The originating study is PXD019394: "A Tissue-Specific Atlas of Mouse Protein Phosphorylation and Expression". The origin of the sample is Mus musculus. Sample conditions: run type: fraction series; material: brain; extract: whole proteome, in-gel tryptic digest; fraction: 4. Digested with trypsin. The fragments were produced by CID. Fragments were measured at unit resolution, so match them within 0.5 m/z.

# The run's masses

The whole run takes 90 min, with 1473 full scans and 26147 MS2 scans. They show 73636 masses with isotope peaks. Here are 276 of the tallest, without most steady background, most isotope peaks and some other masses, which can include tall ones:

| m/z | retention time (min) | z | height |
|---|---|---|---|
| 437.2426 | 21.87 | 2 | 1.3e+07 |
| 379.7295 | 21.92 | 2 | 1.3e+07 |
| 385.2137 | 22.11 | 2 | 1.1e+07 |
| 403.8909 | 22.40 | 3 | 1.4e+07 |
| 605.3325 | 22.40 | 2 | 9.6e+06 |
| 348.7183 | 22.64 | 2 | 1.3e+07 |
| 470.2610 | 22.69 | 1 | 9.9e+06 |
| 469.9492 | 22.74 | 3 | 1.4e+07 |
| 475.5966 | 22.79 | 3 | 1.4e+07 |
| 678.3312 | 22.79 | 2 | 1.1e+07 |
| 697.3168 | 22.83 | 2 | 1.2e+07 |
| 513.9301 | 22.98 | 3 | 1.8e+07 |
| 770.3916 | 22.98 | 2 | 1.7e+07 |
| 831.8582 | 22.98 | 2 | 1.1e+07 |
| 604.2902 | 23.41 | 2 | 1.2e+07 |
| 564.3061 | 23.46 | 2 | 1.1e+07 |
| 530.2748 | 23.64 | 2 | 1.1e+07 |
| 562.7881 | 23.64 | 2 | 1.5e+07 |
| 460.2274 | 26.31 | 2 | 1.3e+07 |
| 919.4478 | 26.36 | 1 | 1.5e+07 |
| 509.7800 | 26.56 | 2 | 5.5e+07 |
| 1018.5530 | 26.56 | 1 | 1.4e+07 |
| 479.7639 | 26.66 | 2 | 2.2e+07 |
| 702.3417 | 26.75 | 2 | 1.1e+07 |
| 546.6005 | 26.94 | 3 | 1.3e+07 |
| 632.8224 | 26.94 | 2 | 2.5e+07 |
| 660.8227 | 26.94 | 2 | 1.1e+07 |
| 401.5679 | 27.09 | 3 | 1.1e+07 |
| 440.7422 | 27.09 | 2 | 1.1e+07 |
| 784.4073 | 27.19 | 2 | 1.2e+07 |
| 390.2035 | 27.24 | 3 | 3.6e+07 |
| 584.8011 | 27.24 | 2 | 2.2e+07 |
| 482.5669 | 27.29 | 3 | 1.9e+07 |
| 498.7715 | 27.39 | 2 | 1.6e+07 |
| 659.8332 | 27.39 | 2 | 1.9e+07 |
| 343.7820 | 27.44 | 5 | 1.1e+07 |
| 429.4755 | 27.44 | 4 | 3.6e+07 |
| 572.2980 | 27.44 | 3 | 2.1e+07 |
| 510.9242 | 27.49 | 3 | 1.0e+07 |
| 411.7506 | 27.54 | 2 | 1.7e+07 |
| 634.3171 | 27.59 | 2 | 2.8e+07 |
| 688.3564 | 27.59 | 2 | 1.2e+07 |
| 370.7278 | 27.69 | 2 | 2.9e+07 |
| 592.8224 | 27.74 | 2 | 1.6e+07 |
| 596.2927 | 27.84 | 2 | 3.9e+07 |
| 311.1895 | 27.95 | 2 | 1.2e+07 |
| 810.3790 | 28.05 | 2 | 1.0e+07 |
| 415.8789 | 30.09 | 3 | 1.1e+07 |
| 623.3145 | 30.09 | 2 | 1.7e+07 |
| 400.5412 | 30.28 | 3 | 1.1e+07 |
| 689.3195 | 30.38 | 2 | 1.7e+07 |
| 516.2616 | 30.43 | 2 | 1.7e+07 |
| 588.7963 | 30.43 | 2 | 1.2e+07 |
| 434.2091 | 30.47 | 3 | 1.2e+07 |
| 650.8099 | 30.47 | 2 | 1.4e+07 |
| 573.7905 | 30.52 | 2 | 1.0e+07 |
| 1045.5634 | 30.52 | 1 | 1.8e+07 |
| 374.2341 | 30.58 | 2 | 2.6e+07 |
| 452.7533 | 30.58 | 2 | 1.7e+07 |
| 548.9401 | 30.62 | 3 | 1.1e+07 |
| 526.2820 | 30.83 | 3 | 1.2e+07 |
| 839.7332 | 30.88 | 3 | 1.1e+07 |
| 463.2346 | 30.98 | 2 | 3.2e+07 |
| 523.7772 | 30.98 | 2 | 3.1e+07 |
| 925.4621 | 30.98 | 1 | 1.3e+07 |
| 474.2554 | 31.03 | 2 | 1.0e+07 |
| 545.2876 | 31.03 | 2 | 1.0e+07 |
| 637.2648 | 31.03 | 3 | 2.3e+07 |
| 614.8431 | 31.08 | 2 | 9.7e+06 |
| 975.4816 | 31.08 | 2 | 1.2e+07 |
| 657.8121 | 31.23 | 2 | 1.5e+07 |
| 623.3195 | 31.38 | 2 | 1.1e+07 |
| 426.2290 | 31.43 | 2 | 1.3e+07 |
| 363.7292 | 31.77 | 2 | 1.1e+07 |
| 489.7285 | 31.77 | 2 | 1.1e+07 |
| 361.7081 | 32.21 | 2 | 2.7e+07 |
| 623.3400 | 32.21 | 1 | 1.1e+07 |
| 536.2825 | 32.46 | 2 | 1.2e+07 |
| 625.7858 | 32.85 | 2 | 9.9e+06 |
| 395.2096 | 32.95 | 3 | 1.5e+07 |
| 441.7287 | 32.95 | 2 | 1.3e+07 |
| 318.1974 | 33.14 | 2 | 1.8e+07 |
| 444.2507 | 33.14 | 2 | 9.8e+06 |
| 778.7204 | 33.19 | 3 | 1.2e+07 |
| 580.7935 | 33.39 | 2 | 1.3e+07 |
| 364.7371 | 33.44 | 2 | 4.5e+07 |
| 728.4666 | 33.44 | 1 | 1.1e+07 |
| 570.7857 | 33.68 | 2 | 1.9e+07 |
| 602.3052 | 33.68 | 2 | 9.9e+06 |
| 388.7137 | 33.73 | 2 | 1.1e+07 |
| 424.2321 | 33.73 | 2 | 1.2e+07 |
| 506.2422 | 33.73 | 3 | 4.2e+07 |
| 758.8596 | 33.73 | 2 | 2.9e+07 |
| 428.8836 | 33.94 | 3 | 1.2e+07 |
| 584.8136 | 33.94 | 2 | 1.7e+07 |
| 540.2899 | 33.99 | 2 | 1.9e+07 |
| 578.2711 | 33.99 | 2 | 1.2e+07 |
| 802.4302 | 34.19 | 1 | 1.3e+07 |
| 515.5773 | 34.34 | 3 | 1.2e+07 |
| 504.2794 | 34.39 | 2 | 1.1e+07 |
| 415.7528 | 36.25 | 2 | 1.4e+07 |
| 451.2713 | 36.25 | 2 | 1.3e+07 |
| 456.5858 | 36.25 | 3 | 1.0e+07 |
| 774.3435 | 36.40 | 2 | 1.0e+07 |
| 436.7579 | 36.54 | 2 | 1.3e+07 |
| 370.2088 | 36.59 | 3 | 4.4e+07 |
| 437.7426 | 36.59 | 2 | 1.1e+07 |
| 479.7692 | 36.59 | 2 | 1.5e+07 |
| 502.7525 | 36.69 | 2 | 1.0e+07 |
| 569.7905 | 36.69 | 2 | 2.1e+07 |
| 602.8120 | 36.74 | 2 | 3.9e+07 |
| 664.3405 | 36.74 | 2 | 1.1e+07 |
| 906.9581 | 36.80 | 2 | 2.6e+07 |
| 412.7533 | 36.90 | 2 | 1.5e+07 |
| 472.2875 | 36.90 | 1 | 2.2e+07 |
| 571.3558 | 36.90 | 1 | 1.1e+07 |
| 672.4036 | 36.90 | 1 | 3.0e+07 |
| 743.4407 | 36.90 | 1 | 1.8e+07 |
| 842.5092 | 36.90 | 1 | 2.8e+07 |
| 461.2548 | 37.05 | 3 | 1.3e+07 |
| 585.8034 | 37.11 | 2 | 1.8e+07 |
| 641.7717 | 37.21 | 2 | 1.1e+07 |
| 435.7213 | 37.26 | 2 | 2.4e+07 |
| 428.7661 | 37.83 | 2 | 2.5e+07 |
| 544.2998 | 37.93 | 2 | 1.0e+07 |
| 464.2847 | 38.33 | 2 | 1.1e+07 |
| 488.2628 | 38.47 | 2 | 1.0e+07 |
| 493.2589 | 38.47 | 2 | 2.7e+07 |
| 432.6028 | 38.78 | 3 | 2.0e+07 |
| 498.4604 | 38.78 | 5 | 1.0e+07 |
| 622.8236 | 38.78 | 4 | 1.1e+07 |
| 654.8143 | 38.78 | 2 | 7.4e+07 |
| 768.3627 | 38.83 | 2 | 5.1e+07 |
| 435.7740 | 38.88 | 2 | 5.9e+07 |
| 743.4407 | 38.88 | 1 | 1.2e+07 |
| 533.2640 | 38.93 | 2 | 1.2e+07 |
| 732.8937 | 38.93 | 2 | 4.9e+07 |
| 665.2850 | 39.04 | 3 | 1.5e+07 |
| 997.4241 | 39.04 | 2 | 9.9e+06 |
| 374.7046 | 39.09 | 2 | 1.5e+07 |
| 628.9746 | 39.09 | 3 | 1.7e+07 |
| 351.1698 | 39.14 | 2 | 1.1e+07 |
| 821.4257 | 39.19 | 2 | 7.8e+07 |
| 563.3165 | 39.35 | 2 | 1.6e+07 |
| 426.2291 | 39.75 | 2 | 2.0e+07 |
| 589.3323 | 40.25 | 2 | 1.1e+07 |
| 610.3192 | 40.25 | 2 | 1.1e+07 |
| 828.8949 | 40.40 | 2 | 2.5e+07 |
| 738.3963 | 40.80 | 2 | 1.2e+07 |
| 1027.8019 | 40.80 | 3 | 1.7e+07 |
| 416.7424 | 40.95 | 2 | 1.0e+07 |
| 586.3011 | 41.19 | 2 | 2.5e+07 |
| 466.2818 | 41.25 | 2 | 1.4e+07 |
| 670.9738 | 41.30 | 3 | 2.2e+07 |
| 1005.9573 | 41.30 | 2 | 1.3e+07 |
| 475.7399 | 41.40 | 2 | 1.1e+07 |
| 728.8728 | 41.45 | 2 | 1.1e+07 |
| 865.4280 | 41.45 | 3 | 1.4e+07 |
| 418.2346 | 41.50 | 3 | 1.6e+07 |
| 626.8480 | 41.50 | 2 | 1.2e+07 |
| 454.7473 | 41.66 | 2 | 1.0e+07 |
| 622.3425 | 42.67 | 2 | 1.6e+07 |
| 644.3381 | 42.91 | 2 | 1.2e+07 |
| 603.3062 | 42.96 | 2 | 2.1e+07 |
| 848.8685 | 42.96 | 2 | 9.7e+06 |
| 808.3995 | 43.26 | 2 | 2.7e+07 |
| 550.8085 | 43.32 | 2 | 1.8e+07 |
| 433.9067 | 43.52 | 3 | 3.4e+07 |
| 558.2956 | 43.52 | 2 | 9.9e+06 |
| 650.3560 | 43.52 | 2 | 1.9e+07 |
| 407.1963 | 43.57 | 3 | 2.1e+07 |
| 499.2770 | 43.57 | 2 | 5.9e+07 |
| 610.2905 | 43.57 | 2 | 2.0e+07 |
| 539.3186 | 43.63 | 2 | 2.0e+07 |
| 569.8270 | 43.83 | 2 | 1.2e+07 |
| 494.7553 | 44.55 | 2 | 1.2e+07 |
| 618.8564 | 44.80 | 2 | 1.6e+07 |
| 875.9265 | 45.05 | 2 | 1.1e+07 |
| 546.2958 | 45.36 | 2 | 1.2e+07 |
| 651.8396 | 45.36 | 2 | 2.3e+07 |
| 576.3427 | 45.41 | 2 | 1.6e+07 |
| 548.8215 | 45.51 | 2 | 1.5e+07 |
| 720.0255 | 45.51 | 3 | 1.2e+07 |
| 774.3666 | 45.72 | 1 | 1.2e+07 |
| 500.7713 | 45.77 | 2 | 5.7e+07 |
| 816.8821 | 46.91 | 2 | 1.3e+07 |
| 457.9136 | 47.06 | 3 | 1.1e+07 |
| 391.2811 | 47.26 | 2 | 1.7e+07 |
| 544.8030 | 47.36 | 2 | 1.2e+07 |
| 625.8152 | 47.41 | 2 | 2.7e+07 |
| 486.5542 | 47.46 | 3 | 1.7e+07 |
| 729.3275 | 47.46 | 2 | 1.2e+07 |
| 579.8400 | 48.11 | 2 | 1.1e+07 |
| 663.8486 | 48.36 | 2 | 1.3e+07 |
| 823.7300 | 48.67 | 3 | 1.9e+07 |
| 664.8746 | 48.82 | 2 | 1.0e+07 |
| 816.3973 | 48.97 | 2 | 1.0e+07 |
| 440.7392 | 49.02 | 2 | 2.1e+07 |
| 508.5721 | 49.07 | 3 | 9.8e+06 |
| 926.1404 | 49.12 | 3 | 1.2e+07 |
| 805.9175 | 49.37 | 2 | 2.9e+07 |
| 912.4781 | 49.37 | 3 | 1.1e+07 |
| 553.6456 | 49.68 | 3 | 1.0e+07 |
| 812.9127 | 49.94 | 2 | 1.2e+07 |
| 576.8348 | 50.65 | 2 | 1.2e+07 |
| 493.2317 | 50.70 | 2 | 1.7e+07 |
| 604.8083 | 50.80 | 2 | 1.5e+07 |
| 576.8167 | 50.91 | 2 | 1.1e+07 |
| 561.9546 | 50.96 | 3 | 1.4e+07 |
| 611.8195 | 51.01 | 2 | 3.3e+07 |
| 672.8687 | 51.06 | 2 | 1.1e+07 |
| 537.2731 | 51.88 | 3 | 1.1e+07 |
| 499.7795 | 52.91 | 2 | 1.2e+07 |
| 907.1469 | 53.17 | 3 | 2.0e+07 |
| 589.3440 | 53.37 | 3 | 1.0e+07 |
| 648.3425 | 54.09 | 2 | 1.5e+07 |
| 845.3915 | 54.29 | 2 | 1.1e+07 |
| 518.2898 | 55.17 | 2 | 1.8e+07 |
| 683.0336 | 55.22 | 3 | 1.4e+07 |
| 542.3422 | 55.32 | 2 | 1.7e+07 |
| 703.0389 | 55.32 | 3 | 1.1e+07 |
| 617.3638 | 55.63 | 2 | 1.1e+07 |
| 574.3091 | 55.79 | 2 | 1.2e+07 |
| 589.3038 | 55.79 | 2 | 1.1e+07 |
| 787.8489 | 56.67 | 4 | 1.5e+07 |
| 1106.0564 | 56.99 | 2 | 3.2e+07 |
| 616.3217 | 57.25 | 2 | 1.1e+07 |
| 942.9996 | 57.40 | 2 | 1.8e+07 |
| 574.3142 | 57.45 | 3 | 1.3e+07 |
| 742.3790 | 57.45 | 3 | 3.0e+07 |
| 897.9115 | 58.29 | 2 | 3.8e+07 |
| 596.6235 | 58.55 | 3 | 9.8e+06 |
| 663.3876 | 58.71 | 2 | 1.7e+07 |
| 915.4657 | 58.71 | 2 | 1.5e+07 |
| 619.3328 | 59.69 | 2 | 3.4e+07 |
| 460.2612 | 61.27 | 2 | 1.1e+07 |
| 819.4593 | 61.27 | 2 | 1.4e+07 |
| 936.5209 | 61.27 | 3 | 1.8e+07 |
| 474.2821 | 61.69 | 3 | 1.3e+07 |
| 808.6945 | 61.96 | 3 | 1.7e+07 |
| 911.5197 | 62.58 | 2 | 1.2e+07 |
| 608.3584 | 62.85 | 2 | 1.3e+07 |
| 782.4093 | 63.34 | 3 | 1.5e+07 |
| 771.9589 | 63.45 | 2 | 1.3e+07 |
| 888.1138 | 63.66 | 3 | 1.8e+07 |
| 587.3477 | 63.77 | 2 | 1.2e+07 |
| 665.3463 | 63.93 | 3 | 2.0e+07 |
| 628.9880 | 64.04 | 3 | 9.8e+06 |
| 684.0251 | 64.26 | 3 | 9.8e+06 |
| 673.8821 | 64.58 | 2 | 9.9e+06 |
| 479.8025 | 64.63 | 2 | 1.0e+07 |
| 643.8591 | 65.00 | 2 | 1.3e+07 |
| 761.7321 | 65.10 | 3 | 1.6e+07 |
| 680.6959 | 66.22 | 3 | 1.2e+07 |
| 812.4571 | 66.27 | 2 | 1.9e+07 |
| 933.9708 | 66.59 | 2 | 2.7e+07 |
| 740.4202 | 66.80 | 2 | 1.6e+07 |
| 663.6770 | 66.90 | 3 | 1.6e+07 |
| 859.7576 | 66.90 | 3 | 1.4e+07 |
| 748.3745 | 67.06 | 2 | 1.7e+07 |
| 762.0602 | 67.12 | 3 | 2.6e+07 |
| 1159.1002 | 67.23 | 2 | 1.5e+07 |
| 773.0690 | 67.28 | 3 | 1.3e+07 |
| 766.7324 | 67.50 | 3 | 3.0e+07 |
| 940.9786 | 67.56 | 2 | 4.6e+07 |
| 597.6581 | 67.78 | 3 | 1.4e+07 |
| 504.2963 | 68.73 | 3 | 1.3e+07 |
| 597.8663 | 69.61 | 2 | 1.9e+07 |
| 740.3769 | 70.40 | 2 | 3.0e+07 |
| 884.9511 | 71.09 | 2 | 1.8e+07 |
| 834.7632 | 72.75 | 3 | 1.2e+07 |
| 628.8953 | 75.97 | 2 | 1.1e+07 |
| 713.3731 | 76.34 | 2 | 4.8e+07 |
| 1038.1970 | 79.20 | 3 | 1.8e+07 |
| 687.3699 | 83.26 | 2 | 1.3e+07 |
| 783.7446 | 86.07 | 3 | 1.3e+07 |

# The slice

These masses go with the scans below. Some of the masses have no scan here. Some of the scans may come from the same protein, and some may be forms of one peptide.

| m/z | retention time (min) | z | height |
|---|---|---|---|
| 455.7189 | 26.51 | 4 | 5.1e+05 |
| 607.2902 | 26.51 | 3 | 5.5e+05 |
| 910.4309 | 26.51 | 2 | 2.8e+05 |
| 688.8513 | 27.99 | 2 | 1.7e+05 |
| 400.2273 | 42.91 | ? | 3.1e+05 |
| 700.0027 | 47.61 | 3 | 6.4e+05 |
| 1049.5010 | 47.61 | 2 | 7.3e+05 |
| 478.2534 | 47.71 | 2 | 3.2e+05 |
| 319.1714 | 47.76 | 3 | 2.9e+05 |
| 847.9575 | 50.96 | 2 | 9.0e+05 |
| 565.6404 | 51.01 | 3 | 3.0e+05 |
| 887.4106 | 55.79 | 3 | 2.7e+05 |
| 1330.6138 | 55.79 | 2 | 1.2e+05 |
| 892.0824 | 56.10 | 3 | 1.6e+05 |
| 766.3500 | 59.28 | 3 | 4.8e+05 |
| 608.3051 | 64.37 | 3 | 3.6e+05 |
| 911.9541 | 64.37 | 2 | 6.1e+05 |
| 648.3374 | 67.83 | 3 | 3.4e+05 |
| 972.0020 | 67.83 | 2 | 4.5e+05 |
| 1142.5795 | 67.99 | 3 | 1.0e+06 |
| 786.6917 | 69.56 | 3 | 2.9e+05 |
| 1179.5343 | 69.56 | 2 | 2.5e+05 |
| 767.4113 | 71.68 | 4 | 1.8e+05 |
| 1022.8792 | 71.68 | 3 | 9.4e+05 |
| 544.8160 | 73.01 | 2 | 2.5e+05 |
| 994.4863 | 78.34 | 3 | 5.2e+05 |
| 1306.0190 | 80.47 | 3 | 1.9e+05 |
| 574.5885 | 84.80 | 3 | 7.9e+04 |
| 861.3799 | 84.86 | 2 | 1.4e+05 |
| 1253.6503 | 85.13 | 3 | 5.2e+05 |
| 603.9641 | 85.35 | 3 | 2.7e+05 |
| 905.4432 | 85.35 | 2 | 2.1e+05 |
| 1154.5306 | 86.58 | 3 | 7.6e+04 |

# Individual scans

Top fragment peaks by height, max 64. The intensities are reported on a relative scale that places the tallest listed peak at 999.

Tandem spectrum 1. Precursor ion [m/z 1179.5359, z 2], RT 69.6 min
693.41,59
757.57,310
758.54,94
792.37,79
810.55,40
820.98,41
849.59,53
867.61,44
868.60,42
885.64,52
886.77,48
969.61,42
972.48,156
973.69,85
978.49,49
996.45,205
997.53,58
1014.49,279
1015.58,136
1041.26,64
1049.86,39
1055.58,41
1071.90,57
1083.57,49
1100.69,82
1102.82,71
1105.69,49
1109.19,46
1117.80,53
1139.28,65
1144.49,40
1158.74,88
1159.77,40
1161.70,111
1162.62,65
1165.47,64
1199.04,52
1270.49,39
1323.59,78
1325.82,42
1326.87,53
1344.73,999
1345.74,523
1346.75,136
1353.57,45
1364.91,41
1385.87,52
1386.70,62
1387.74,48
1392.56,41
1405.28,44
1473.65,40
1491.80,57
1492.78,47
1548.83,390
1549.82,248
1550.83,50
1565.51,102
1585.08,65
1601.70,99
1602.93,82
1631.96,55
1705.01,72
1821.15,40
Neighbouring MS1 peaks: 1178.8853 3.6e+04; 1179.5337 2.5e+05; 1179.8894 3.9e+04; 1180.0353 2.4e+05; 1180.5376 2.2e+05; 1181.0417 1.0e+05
Call: EMYDDGVGFPFQSQPDLIGDK [90%]
Identified fragments: y12 at 1344.73, y12 isotope at 1345.74, y14 at 1548.83, y7 at 757.57, b9 at 1014.49, y14 isotope at 1549.82, b9-H2O at 996.45, y9 at 972.48, b9 isotope at 1015.58, b14 at 1601.70, y7 isotope at 758.54, y10 at 1100.69, b7-H2O at 792.37, y16 at 1705.01, b12 at 1386.70, b6-H2O at 693.41, b9-H2O isotope at 997.53, y13 at 1491.80, y8 at 885.64, b12 isotope at 1387.74, y13 isotope at 1492.78, y8-H2O at 867.61, b13 at 1473.65

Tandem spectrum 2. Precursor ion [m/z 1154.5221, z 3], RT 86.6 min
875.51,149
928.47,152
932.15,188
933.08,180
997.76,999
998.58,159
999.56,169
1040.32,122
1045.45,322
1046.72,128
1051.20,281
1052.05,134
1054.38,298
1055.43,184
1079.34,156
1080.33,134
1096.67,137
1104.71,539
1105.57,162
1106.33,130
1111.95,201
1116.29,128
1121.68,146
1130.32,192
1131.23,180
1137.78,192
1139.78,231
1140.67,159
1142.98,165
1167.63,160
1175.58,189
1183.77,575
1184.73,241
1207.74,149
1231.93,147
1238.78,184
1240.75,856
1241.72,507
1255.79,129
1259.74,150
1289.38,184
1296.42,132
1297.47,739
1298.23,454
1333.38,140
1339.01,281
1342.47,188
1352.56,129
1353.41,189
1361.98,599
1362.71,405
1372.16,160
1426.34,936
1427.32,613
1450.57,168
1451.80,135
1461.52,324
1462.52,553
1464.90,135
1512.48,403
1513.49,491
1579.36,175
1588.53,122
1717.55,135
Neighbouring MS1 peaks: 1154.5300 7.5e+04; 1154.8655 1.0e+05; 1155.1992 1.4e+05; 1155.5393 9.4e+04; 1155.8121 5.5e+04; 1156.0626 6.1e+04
Call: FYQTAEELNASTLMNYC[+57.0215]AEIIASHWDDLR [90%]
Identified fragments: y16 2+ at 997.76, y24 2+ at 1426.34, y21 2+ at 1240.75, y22 2+ at 1297.47, y23 2+ at 1361.98, y20 2+ at 1183.77, y18 2+ at 1104.71, y26 2+ at 1512.48, y25 2+ at 1461.52, b18 2+ or y17 2+ at 1054.38, b20 2+ at 1175.58, y15 2+ at 932.15, y8 at 999.56, b10 at 1167.63, y7 at 928.47

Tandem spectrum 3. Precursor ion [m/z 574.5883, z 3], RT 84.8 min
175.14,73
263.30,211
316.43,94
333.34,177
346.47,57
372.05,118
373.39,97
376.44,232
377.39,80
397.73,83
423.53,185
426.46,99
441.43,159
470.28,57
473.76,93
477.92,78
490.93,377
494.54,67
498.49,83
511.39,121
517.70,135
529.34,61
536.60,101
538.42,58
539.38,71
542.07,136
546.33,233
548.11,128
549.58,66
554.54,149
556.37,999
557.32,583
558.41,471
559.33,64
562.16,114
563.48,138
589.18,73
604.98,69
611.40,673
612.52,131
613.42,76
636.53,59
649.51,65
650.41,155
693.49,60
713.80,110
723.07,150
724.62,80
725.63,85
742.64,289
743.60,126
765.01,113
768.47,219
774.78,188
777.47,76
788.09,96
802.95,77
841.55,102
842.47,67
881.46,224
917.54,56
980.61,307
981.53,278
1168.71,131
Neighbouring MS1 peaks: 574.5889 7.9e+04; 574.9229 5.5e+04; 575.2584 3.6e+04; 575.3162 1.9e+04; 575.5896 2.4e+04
Call: FEEMC[+57.0215]ALVMGMFTR [99%]
Identified fragments: b9 2+ at 556.37, y5 at 611.40, b8 2+ at 490.93, b8 at 980.61, y6 at 742.64, b7 at 881.46, b6 at 768.47, b13 2+ at 774.78, y3 at 423.53, b7 2+ at 441.43, y4 at 554.54, b10 at 1168.71, y5 isotope at 612.52, y6 isotope at 743.60, y6 2+ at 372.05, y7 at 841.55, y13 2+ at 788.09, y8 2+ at 477.92, y1 at 175.14, y7 isotope at 842.47

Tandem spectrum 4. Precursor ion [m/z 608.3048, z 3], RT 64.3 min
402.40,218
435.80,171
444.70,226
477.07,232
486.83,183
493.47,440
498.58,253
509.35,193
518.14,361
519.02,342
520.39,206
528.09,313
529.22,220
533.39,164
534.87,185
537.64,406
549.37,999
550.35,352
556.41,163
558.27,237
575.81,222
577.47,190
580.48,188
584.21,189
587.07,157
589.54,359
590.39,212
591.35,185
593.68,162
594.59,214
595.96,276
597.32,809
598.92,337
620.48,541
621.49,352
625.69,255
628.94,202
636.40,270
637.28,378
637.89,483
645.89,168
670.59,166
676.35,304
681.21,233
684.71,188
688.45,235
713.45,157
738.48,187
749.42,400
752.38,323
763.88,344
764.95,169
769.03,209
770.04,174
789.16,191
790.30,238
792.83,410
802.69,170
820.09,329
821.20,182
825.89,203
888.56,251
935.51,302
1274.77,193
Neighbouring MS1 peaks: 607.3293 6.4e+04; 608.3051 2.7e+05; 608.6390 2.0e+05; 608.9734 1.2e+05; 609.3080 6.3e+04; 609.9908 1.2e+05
Call: ALLTEC[+57.0215]TVDAEAFNLR [99%]
Identified fragments: y4 at 549.37, y5 at 620.48, b12 2+ at 637.89, b9-H2O 2+ at 493.47, b10 2+ at 537.64, y6 at 749.42, y9 2+ at 518.14, y4 isotope at 550.35, y14 2+ at 820.09, y8 at 935.51, b8 at 888.56, b6 at 688.45, b8 2+ at 444.70, y3 at 402.40, b12-H2O 2+ at 628.94, b12 at 1274.77, b8-H2O 2+ at 435.80

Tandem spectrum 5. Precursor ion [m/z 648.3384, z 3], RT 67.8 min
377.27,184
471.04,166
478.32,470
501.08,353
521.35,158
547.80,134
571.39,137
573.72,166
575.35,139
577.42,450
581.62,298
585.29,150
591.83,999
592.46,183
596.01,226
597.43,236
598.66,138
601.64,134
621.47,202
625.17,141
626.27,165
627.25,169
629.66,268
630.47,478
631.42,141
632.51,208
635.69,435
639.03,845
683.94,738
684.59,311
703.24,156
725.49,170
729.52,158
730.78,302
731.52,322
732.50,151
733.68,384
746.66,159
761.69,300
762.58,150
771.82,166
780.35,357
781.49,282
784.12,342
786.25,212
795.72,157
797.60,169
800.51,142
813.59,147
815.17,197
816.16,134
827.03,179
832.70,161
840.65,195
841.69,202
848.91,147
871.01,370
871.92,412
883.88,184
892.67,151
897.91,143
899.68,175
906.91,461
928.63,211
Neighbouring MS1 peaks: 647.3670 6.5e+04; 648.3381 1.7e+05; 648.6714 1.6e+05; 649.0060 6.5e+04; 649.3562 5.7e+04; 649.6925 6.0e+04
Call: SPLSDAILGEQALAVTDDK [99%]
Identified fragments: b12 2+ at 591.83, b14 2+ at 683.94, y12 2+ at 630.47, y4 at 478.32, y5 at 577.42, b15 2+ at 733.68, y15 2+ at 780.35, b16 2+ at 784.12, y7 at 761.69, y18 2+ at 928.63, b17 2+ at 841.69, y3 at 377.27, b8 at 797.60, y8 or b17-H2O 2+ at 832.70, y7 isotope at 762.58, b6 at 571.39

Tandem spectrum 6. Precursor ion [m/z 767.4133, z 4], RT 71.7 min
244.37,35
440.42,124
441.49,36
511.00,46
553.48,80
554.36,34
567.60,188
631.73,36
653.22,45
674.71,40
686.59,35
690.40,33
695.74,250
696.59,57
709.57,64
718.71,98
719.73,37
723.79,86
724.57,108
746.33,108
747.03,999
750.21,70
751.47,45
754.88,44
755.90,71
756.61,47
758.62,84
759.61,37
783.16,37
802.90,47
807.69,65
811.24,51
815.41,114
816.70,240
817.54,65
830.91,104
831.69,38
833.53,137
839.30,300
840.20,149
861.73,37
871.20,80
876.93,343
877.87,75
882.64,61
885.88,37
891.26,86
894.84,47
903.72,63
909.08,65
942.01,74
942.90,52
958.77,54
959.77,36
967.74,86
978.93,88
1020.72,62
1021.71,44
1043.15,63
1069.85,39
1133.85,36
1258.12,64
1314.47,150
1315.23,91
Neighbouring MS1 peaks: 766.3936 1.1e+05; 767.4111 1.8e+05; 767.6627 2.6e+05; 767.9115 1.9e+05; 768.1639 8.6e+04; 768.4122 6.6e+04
Call: HGLANLTAELLQQGANPNLQTEEALPVPK [90%]
Identified fragments: y16 2+ at 839.30, b13 2+ at 695.74, b16 2+ at 816.70, b11 2+ at 567.60, b25 2+ at 1314.47, y4 at 440.42, y16-NH3 2+ or y16-H2O 2+ at 830.91, y13 2+ at 718.71, b19 2+ at 978.93, b14 2+ at 723.79, y18 2+ at 967.74, y5 at 553.48, y17 2+ at 903.72, b10 at 1020.72, y8 at 882.64, b10 2+ at 511.00, b10 isotope at 1021.71, y4 isotope at 441.49, y5 isotope at 554.36, b7-NH3 at 690.40

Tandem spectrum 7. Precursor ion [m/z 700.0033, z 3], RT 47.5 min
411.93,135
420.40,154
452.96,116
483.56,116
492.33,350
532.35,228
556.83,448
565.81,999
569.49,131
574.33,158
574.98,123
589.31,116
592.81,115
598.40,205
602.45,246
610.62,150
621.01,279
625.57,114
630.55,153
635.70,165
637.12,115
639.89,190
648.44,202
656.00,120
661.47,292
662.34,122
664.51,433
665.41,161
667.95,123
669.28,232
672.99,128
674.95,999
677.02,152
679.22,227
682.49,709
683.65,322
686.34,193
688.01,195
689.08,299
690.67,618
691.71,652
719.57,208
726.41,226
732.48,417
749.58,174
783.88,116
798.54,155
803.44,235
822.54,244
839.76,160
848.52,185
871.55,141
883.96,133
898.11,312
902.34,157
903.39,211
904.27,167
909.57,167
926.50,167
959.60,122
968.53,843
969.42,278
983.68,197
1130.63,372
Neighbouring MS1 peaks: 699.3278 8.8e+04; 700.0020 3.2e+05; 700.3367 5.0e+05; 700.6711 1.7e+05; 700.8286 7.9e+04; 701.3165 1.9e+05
Call: VPGSAEGQLEPETAAEEVER [99%]
Identified fragments: y10 2+ at 565.81, b14-H2O 2+ at 674.95, b10 at 968.53, y6 at 732.48, y10 at 1130.63, b18 2+ at 898.11, y5 at 661.47, b10 isotope at 969.42, y7 at 803.44, y4 at 532.35, b8 at 726.41, b15 2+ at 719.57, b13 2+ at 648.44, b17 2+ at 848.52, y11 2+ at 630.55, y5 isotope at 662.34, b16 2+ at 783.88, y8 2+ at 452.96

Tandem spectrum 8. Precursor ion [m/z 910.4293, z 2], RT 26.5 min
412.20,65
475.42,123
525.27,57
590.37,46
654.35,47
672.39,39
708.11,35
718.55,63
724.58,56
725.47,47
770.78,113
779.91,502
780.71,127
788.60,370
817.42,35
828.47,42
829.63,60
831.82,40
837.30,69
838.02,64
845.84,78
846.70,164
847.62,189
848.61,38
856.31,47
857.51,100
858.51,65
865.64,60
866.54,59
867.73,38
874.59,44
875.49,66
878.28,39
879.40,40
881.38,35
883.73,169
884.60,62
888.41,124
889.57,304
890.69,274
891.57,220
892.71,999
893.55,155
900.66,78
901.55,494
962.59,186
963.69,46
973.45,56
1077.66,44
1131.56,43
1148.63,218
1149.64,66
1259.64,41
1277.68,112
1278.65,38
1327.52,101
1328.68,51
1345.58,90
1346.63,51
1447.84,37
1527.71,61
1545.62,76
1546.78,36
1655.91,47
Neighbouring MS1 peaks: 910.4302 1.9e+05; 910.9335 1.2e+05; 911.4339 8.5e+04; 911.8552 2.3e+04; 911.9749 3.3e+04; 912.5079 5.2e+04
Call: EDQGLEADDEKDSLKK [99%]
Identified fragments: prec-H2O 2+ at 901.55, y14 2+ at 788.60, y10 at 1148.63, y7 at 847.62, y8 at 962.59, y4 at 475.42, y11 at 1277.68, b12-H2O at 1327.52, b12 at 1345.58, b14 at 1545.62, y10 isotope at 1149.64, b4-H2O at 412.20, y6 at 718.55, b14-H2O at 1527.71, y7-H2O at 829.63, b5-H2O at 525.27, b9 at 973.45, y13 2+ at 724.58, b12 isotope at 1346.63, b6-H2O at 654.35, b15-H2O at 1655.91, y8 isotope at 963.69, y5 at 590.37, y9 at 1077.66, y10-NH3 at 1131.56, y11-H2O at 1259.64, b6 at 672.39, y11 isotope at 1278.65, y7 isotope at 848.61, y13 at 1447.84, b14 isotope at 1546.78

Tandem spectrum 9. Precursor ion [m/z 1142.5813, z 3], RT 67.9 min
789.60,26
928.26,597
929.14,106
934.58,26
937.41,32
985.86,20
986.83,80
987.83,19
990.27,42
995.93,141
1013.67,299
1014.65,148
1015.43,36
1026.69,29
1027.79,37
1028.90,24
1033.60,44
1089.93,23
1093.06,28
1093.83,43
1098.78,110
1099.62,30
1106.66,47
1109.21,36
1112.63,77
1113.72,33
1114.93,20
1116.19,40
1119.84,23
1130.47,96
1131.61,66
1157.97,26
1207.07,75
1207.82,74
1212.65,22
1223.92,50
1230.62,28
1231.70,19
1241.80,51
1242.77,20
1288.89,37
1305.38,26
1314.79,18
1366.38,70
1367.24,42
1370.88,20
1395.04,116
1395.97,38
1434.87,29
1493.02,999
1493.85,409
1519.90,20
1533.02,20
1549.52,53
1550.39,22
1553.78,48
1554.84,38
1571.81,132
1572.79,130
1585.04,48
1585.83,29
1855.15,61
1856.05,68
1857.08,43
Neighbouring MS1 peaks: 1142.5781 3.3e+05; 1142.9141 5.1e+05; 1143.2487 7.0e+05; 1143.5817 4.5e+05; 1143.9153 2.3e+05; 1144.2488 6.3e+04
Call: EQALPVGGVELHPEDPPQYQEVPLDEAVTLR [99%]
Identified fragments: y27 2+ at 1493.02, y16 2+ at 928.26, y9 at 1013.67, y9 isotope at 1014.65, y27 3+ at 995.93, b15 at 1571.81, b15 isotope at 1572.79, y25 2+ at 1395.04, y19 2+ at 1098.78, y10 at 1112.63, y24 2+ at 1366.38, y16 isotope at 1856.05, y16 at 1855.15, y28 2+ at 1549.52, y11 at 1241.80, y29 2+ at 1585.04, y10 isotope at 1113.72, b20 2+ at 1093.06, y11 isotope at 1242.77

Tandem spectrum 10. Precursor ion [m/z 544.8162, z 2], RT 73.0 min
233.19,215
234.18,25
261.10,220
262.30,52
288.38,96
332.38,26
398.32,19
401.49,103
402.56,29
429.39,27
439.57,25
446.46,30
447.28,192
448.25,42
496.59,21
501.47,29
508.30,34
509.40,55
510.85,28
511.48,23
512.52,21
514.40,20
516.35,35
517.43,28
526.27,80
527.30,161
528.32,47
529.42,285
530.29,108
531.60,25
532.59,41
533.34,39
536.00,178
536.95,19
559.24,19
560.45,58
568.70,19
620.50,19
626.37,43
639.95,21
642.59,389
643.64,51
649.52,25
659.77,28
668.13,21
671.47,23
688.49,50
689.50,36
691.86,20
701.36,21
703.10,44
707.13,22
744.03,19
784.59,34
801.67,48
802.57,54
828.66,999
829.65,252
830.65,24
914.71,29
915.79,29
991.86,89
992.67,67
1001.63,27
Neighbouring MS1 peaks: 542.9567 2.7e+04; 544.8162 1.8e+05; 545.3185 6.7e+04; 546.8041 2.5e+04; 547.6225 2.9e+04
Call: PYWLQLLR [99%]
Identified fragments: y6 at 828.66, y5 at 642.59, y4 at 529.42, y6 isotope at 829.65, b2 at 261.10, a2 at 233.19, b3 at 447.28, prec-H2O 2+ at 536.00, y4 isotope at 530.29, y3 at 401.49, y2 at 288.38, y7 at 991.86, y7 isotope at 992.67, b4 at 560.45, y5 isotope at 643.64, b5 at 688.49, b6 at 801.67, b3 isotope at 448.25, b6-NH3 at 784.59, b7 at 914.71, y3 isotope at 402.56, b3-H2O at 429.39, b5-NH3 at 671.47

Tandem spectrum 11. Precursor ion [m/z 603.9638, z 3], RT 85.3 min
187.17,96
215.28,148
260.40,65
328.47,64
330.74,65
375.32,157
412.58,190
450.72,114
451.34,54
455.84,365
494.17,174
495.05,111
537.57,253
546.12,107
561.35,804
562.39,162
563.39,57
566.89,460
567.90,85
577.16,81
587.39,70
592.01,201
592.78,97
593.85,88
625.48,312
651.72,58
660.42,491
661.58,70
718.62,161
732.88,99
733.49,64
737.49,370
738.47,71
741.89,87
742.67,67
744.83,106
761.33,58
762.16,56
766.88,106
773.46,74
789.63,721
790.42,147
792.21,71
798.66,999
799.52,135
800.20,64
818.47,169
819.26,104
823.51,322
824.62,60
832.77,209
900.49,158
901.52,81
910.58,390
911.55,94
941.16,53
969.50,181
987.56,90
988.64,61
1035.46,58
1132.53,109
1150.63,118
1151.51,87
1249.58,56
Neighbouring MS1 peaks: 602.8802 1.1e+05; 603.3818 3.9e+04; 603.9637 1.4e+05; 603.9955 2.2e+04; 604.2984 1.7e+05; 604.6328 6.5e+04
Call: TILYDMYSYVWDIK [99%]
Identified fragments: y12 2+ at 798.66, y4 at 561.35, y12-H2O 2+ at 789.63, y5 at 660.42, b9-H2O 2+ at 566.89, y7 at 910.58, b6 at 737.49, y7 2+ at 455.84, y6 at 823.51, b10 2+ at 625.48, y8 2+ at 537.57, b13 2+ at 832.77, y6 2+ at 412.58, b8-H2O at 969.50, b8 2+ at 494.17, y4 isotope at 562.39, b11 2+ at 718.62, b7 at 900.49, y3 at 375.32, b2 at 215.28, b9 at 1150.63, b7 2+ at 450.72, b12-H2O 2+ at 766.88, y11-H2O 2+ at 732.88, a2 at 187.17, y7 isotope at 911.55, b8 at 987.56, b9 isotope at 1151.51, y11 2+ at 741.89, b7 isotope at 901.52, b6 isotope at 738.47, y5 isotope at 661.58, y5 2+ at 330.74, y2 at 260.40, b3 at 328.47, b8 isotope at 988.64, y6 isotope at 824.62, b10 at 1249.58

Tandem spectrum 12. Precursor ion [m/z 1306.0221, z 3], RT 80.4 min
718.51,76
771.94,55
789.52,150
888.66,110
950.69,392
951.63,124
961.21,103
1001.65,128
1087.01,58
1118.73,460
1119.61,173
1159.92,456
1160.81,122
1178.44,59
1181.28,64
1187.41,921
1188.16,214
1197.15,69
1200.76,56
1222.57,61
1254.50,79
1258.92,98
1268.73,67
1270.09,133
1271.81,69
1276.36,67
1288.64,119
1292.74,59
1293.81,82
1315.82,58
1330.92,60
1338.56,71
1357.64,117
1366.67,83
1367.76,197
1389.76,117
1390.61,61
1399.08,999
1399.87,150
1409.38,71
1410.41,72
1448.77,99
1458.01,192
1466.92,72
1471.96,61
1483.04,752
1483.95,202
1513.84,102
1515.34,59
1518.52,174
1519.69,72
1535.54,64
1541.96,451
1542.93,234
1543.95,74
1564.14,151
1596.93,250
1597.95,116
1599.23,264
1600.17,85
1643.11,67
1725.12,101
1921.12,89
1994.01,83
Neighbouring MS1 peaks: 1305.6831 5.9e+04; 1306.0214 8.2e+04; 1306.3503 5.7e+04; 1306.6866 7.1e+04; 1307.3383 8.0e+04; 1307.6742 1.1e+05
Call: RVEFVTFAPAPPTQ[+0.9840]PPEEPVGAPAVQSILVAGEEDIR via the M+1 peak [50%]; RVEFVTFAPAPPTQPPEEPVGAPAVQSILVAGEEDIR via the M+2 peak [30%]; RVEFVTFAPAPPTQPPEEPVGAPAVQ[+0.9840]SILVAGEEDIR via the M+1 peak [5%]
Deamidation and a 13C precursor both add about 1 Da.
Identified fragments (first sequence): y27 2+ at 1399.08, y23 2+ at 1187.41, b10 at 1118.73, b22 2+ at 1159.92, b8 at 950.69, y15 at 1596.93, b28 2+ at 1458.01, b10 isotope at 1119.61, b30 2+ at 1564.14, y7 at 789.52, y9 at 1001.65, b8 isotope at 951.63, b26 2+ at 1357.64, y15 isotope at 1597.95, y8 at 888.66, y19 2+ at 961.21, y17 at 1725.12, b28-H2O 2+ at 1448.77, y19 at 1921.12, y6 at 718.51, y32 2+ at 1643.11, y23-H2O 2+ at 1178.44, b14 2+ at 771.94

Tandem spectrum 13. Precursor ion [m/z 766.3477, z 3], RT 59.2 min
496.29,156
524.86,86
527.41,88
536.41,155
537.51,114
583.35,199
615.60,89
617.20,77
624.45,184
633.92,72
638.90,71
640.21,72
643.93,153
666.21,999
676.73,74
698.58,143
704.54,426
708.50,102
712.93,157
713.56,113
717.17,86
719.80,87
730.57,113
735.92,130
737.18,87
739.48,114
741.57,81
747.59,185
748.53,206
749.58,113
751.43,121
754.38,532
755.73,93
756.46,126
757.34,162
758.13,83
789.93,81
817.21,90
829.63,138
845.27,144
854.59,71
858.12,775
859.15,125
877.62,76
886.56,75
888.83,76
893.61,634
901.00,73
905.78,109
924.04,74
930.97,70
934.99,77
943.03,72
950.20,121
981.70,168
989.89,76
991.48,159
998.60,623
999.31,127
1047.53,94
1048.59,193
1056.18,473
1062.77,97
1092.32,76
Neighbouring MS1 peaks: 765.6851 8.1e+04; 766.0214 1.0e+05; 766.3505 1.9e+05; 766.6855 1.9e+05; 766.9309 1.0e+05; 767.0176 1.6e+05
Call: AC[+57.0215]DVSTLC[+57.0215]LEVC[+57.0215]MAPEERR via the M+1 peak [35%]; AQRSSASESETDDSDDDKKPK via the M+1 peak [5%]
The fragments do not clearly separate these candidates.
Identified fragments (first sequence): y8 at 1048.59, b7 at 747.59, y6 at 757.34, y6-H2O at 739.48, b15 2+ at 854.59, y10 2+ at 638.90

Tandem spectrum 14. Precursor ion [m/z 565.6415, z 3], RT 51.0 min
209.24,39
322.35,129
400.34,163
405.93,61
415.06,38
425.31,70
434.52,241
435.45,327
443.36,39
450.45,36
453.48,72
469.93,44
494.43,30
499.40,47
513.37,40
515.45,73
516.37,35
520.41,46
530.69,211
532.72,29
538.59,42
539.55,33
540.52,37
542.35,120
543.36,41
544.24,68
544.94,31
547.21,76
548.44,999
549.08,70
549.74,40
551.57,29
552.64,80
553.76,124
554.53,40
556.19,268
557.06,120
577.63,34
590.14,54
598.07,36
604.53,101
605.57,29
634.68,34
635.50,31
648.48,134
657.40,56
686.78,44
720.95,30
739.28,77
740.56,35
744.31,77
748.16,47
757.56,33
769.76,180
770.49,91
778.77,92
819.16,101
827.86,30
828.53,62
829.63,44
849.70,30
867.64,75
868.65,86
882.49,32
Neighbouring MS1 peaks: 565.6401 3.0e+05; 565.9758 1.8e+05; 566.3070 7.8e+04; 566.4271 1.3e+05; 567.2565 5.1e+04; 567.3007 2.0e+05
Call: AEELVNTAPLTGVPQR [99%]
Identified fragments: y5 at 556.19, y8 2+ at 434.52, y3 at 400.34, b13 2+ at 648.48, y5 isotope at 557.06, b5 at 542.35, y7 at 770.49, y8 at 867.64, b8 at 828.53, y6 at 657.40, y4 at 499.40, y14 2+ at 748.16, y9 2+ at 469.93, b5 isotope at 543.36, b4 at 443.36, b7 at 757.56

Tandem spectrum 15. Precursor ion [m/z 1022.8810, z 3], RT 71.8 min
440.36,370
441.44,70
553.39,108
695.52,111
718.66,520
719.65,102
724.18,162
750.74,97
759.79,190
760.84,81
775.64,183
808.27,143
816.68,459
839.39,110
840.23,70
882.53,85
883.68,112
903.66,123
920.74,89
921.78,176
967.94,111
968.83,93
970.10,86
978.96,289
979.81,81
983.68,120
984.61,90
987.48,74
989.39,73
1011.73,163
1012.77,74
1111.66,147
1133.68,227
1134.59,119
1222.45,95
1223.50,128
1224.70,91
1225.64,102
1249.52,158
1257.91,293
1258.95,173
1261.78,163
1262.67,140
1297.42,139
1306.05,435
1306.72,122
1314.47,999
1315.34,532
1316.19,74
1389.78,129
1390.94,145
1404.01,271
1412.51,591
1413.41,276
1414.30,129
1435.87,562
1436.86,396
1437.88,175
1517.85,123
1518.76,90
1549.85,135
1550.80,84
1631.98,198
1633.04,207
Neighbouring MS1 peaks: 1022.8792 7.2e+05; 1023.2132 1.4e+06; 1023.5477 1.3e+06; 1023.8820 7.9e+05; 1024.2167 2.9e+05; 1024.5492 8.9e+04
Same neutral mass as scan 6, in a different charge state and at about the same time. The peaks in common include that scan's b25 2+, y4, y5, y8, y13 2+, y16 2+, y17 2+ and y18 2+.
Call: HGLANLTAELLQQGANPNLQTEEALPVPK [99%]
Identified fragments: b25 2+ at 1314.47, b27 2+ at 1412.51, y13 at 1435.87, y13 2+ at 718.66, b16 2+ at 816.68, y4 at 440.36, b24 2+ at 1257.91, b19 2+ at 978.96, b11 at 1133.68, b16 isotope at 1633.04, b16 at 1631.98, b15 2+ at 759.79, y14 2+ at 775.64, b12 at 1261.78, b14 2+ at 724.18, y10 at 1111.66, b12 isotope at 1262.67, y14 at 1549.85, b13 at 1389.78, b15 at 1517.85, y17 2+ at 903.66, y9 at 983.68, b11 isotope at 1134.59, y18 2+ at 967.94, b13 2+ at 695.52, y16 2+ at 839.39, y5 at 553.39, b23 2+ or y23-H2O 2+ at 1222.45, b15 isotope at 1518.76, y9 isotope at 984.61, y8 at 882.53, y14 isotope at 1550.80, y4 isotope at 441.44

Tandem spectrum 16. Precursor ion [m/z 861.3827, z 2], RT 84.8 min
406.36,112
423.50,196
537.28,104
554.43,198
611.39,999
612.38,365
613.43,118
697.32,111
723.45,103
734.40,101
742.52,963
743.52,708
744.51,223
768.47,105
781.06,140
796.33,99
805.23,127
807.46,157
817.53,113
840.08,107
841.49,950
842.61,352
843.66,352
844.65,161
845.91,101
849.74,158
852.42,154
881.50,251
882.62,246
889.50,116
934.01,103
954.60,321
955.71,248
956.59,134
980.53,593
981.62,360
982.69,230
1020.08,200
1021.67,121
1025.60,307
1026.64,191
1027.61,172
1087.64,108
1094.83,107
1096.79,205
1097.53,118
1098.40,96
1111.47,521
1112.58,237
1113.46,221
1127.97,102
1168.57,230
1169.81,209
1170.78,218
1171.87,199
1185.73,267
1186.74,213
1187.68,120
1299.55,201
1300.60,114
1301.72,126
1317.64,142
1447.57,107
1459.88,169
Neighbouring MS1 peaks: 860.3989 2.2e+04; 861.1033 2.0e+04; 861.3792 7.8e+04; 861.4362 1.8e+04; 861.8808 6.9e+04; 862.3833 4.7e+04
Same neutral mass as scan 3, in a different charge state and at about the same time. Recurring here: that scan's b6, b7, b8, b10, y4, y5, y6 and y7.
Call: FEEMC[+57.0215]ALVMGMFTR [99%]
Identified fragments: y5 at 611.39, y6 at 742.52, y7 at 841.49, b8 at 980.53, b9 at 1111.47, y5 isotope at 612.38, b8 isotope at 981.62, y7 isotope at 842.61, y8 at 954.60, y9 at 1025.60, y10 at 1185.73, b7 at 881.50, y8 isotope at 955.71, b9 isotope at 1112.58, b10 at 1168.57, y10 isotope at 1186.74, b11 at 1299.55, y4 at 554.43, y9 isotope at 1026.64, prec-H2O 2+ at 852.42, b11 isotope at 1300.60, b3 or y3-NH3 at 406.36, b5 at 697.32, b6 at 768.47, b4 at 537.28, y12 2+ at 723.45

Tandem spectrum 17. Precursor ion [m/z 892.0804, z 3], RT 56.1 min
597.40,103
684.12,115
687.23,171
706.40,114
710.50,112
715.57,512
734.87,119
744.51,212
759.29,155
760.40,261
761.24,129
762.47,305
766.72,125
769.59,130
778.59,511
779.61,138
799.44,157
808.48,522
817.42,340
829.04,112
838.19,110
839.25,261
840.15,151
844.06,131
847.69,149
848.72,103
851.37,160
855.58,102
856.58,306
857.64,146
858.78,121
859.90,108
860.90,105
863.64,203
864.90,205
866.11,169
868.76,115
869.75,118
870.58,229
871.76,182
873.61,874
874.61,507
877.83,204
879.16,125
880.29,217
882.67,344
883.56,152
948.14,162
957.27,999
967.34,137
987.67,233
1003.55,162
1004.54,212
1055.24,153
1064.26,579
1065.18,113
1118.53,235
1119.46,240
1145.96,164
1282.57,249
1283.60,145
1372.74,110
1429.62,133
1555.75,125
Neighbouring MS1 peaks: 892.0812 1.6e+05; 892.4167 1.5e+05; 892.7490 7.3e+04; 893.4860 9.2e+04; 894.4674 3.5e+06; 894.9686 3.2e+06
Call: AELAYTLEPAGEGPGGC[+71.0371]GLGTEEEPR [35%]
Identified fragments: y19 2+ at 957.27, y21 2+ at 1064.26, y16 2+ at 808.48, y14 2+ at 715.57, y7 at 817.42, b7 at 762.47, y6 at 760.40, y9 at 987.67, b7-H2O at 744.51, y13 2+ at 687.23, y22 2+ at 1145.96, y7-H2O or y16-H2O 2+ at 799.44, y14 at 1429.62, y17 2+ at 844.06, y6 isotope at 761.24, y13 at 1372.74

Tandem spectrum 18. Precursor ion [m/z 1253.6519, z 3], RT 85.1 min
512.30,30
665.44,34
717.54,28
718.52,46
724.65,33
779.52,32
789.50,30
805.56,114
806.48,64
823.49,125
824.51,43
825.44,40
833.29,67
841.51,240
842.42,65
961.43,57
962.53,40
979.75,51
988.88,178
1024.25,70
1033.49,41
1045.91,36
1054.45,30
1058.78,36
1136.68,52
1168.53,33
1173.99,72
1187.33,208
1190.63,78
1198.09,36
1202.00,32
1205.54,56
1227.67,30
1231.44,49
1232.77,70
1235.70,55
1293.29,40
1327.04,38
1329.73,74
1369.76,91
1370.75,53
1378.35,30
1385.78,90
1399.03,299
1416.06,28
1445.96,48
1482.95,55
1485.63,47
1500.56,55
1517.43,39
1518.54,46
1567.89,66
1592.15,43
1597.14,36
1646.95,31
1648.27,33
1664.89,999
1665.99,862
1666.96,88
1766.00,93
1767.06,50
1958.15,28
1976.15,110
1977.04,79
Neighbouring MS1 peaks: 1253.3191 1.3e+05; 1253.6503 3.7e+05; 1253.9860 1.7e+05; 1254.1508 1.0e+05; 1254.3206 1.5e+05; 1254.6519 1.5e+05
Call: VEFVTFAPAPPTQPPEEPVGAPAVQSILVAGEEDIR via the M+1 peak [85%]
Identified fragments: y27 2+ at 1399.03, y23 2+ at 1187.33, b13 at 1385.78, y12 at 1329.73, y6 at 718.52, y30 2+ at 1518.54, y31 2+ at 1592.15, y12 2+ at 665.44, y7 at 789.50

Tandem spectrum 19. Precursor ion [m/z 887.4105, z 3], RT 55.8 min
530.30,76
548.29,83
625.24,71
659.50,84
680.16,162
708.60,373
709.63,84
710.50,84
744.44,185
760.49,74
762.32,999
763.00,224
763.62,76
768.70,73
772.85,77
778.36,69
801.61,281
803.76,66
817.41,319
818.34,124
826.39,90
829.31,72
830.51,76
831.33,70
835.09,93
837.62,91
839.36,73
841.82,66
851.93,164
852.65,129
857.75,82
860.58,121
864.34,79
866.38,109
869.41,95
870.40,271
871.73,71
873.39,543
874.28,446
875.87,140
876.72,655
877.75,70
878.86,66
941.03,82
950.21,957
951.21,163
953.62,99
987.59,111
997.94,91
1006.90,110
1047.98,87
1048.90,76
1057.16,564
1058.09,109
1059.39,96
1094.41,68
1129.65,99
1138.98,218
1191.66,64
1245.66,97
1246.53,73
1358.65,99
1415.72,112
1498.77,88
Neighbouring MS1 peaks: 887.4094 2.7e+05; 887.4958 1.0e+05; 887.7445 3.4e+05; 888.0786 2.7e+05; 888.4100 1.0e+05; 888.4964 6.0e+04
Call: AELAYTLEPAGEGPGGC[+57.0215]GLGTEEEPR [98%]
Identified fragments: b7 at 762.32, y19 2+ at 950.21, y21 2+ at 1057.16, b8-H2O at 873.39, y14 2+ at 708.60, y7 at 817.41, y16 2+ at 801.61, y22 2+ at 1138.98, b7-H2O at 744.44, y13 2+ at 680.16, y7 isotope at 818.34, y14 at 1415.72, y9 at 987.59, y20 2+ at 1006.90, b18 2+ at 866.38, y22-H2O 2+ or y10-H2O at 1129.65, y13 at 1358.65, b12 at 1245.66, b17 2+ at 837.62, y5 at 659.50, b5 at 548.29, y19-H2O 2+ at 941.03, y15 2+ at 772.85, y6 at 760.49, b12 isotope at 1246.53

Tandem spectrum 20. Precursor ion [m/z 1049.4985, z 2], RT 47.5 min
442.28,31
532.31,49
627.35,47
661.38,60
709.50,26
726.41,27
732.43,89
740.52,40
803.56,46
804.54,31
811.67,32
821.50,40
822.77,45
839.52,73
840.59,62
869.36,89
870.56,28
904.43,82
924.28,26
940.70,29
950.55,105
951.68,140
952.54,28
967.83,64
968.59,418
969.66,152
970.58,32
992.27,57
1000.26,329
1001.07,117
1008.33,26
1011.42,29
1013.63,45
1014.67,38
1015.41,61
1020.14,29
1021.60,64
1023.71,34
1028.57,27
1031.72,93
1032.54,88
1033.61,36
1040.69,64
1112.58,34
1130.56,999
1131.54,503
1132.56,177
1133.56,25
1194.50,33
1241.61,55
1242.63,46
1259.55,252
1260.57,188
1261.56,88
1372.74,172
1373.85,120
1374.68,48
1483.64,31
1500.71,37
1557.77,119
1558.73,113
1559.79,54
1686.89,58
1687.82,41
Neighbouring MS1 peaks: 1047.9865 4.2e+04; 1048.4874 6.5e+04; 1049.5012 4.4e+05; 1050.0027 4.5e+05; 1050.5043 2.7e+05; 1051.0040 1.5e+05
Same neutral mass as scan 7, at another charge and at about the same time. Shared peaks include scan 7's b8, b10, y4, y5, y6, y7 and y10.
Call: VPGSAEGQLEPETAAEEVER [99%]
Identified fragments: y10 at 1130.56, y10 isotope at 1131.54, b10 at 968.59, y19 2+ at 1000.26, y11 at 1259.55, y11 isotope at 1260.57, y12 at 1372.74, b10 isotope at 969.66, y18 2+ at 951.68, y12 isotope at 1373.85, y14 at 1557.77, y14 isotope at 1558.73, b10-H2O at 950.55, y6 at 732.43, y8 at 904.43, b9 at 839.52, prec-H2O 2+ at 1040.69, y5 at 661.38, y15 at 1686.89, y11-H2O at 1241.61, y4 at 532.31, y7 at 803.56, y15 isotope at 1687.82, b9-H2O at 821.50, y13 at 1500.71, y10-H2O at 1112.58, b12 at 1194.50, y7 isotope at 804.54, b8 at 726.41, b8-NH3 at 709.50

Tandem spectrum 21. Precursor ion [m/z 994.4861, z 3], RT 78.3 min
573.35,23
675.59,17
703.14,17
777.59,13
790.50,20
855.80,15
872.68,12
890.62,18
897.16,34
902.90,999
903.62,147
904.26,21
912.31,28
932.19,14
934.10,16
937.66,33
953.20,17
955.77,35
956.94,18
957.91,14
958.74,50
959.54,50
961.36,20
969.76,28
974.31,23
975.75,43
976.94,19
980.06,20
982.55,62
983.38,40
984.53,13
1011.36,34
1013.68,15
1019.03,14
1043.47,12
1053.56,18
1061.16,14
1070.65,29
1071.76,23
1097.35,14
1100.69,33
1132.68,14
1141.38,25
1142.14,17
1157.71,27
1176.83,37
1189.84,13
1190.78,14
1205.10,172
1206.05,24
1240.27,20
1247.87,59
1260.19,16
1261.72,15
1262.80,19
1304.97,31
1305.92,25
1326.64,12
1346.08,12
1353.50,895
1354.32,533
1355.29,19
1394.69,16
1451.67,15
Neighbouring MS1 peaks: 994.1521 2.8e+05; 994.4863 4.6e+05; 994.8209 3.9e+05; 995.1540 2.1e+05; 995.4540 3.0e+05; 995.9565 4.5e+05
Call: FQPSLGAC[+57.0215]VVELQFPSHWFSQ[+0.9840]SATTR [35%]; FQPSLGAC[+57.0215]VVELQ[+0.9840]FPSHWFSQSATTR [30%]
These differ only in where the modification sits.
Identified fragments (first sequence): y24 3+ at 902.90, b24 2+ or y24 2+ at 1353.50, y21 2+ at 1205.10, y20 2+ at 1176.83, y17 2+ at 1011.36, y19 2+ at 1141.38, b5 at 573.35

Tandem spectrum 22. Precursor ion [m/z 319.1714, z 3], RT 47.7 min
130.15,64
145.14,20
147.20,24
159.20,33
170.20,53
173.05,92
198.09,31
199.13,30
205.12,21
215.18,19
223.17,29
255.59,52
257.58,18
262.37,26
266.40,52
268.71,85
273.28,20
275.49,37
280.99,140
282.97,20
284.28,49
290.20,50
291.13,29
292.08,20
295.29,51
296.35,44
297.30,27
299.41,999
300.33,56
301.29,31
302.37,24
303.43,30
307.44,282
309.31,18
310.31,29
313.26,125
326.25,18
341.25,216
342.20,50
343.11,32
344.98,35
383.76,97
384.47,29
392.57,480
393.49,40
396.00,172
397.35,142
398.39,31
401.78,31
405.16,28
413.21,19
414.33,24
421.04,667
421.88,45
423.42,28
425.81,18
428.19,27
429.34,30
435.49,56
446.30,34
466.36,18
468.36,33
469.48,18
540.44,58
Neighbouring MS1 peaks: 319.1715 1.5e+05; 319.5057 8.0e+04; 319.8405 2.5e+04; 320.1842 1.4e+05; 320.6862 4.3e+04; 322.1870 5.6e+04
Call: N[+0.9840]GWSLLHK [98%]
Identified fragments: y5 2+ at 299.41, y7 2+ at 421.04, y6 2+ at 392.57, b3-H2O at 341.25, y3 at 397.35, prec-H2O 3+ at 313.26, b2 at 173.05, y2 at 284.28, b4 at 446.30, immonium W at 159.20, y3 isotope at 398.39, y1 at 147.20

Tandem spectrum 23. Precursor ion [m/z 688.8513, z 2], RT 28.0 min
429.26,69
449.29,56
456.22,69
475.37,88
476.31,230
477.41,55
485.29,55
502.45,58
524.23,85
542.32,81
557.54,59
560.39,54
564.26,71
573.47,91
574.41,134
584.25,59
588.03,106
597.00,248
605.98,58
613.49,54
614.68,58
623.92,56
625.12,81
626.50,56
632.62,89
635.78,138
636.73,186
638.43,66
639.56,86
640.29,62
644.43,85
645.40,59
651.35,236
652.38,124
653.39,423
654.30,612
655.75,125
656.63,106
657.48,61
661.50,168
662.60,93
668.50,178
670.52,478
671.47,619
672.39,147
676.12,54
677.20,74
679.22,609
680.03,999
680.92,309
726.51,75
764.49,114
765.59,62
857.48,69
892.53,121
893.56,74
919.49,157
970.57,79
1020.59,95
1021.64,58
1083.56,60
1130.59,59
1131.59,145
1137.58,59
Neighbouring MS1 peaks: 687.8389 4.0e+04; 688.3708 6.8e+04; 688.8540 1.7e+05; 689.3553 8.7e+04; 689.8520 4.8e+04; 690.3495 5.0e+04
Call: LATAQQLSDSSQK [99%]
Identified fragments: prec-H2O 2+ at 680.03, y11 2+ at 597.00, y6 at 651.35, y6 isotope at 652.38, y8 at 892.53, y7 at 764.49, y9 at 1020.59, y12 2+ at 632.62, b7 at 726.51, y8 isotope at 893.56, y5 at 564.26, y7 isotope at 765.59, y9 isotope at 1021.64, y4 at 449.29, b5 at 485.29, b6 at 613.49

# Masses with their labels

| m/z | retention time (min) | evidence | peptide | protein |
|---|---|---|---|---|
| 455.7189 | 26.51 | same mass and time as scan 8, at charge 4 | EDQGLEADDEKDSLKK | Rabgap1l |
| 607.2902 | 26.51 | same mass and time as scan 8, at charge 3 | EDQGLEADDEKDSLKK | Rabgap1l |
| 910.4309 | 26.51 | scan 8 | EDQGLEADDEKDSLKK | Rabgap1l |
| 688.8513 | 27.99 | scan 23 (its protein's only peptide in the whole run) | LATAQQLSDSSQK | Arhgap20 (rests on one peptide) |
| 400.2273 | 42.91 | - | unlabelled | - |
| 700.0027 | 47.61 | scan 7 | VPGSAEGQLEPETAAEEVER | Tmem132a |
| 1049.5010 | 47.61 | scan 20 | VPGSAEGQLEPETAAEEVER | Tmem132a |
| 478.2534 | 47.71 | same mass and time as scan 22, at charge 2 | N[+0.9840]GWSLLHK | Ankfy1 |
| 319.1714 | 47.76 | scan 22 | N[+0.9840]GWSLLHK | Ankfy1 |
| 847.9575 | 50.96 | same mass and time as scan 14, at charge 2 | AEELVNTAPLTGVPQR | Tmem132a |
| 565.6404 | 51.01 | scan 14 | AEELVNTAPLTGVPQR | Tmem132a |
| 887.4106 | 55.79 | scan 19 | AELAYTLEPAGEGPGGC[+57.0215]GLGTEEEPR | Tmem132a |
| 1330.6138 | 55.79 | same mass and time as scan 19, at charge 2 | AELAYTLEPAGEGPGGC[+57.0215]GLGTEEEPR | Tmem132a |
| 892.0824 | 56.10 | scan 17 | AELAYTLEPAGEGPGGC[+71.0371]GLGTEEEPR (only a guess) | Tmem132a, if the peptide is right |
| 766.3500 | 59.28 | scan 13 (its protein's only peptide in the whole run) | AC[+57.0215]DVSTLC[+57.0215]LEVC[+57.0215]MAPEERR via the M+1 peak (only a guess) | Cnst, if the peptide is right (rests on one peptide) |
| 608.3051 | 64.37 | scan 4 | ALLTEC[+57.0215]TVDAEAFNLR | Ankfy1 |
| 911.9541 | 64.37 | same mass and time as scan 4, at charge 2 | ALLTEC[+57.0215]TVDAEAFNLR | Ankfy1 |
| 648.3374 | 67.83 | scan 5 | SPLSDAILGEQALAVTDDK | Tmem132a |
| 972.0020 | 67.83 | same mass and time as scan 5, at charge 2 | SPLSDAILGEQALAVTDDK | Tmem132a |
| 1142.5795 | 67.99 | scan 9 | EQALPVGGVELHPEDPPQYQEVPLDEAVTLR | Tmem132a |
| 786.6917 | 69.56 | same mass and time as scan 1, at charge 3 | EMYDDGVGFPFQSQPDLIGDK | Oga |
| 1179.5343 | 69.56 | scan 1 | EMYDDGVGFPFQSQPDLIGDK | Oga |
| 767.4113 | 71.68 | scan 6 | HGLANLTAELLQQGANPNLQTEEALPVPK | Ankfy1 |
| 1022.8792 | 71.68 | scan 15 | HGLANLTAELLQQGANPNLQTEEALPVPK | Ankfy1 |
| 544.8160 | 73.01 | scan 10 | PYWLQLLR | Cntn3 |
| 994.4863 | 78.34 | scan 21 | FQPSLGAC[+57.0215]VVELQFPSHWFSQ[+0.9840]SATTR (only a guess) | Tmem132a, if the peptide is right |
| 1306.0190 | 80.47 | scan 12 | RVEFVTFAPAPPTQ[+0.9840]PPEEPVGAPAVQSILVAGEEDIR via the M+1 peak (uncertain) | Tmem132a |
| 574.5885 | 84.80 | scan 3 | FEEMC[+57.0215]ALVMGMFTR | Oga |
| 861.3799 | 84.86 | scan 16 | FEEMC[+57.0215]ALVMGMFTR | Oga |
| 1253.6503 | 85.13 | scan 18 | VEFVTFAPAPPTQPPEEPVGAPAVQSILVAGEEDIR via the M+1 peak | Tmem132a |
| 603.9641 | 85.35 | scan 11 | TILYDMYSYVWDIK | Oga |
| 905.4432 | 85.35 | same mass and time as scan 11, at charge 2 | TILYDMYSYVWDIK | Oga |
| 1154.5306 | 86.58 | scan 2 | FYQTAEELNASTLMNYC[+57.0215]AEIIASHWDDLR | Ankfy1 |

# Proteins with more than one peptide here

- Scans 1, 3, 11 and 16: 3 peptides of Protein O-GlcNAcase (Oga, Q9EQQ9). These scans cover residues 614-627, 635-648 and 734-754 of its 916 residues.
- Scans 2, 4, 6, 15 and 22: 4 peptides of Rabankyrin-5 (Ankfy1, Q810B6). These scans cover residues 170-198, 288-295, 501-529 and 990-1005 of its 1169 residues.
- Scans 5, 7, 9, 12, 14, 18, 19 and 20: 7 peptides of Transmembrane protein 132A (Tmem132a, Q922P8). These scans cover residues 199-255, 401-416, 510-529, 610-628 and 957-993 of its 1018 residues. Scans 17 and 21 may belong here too.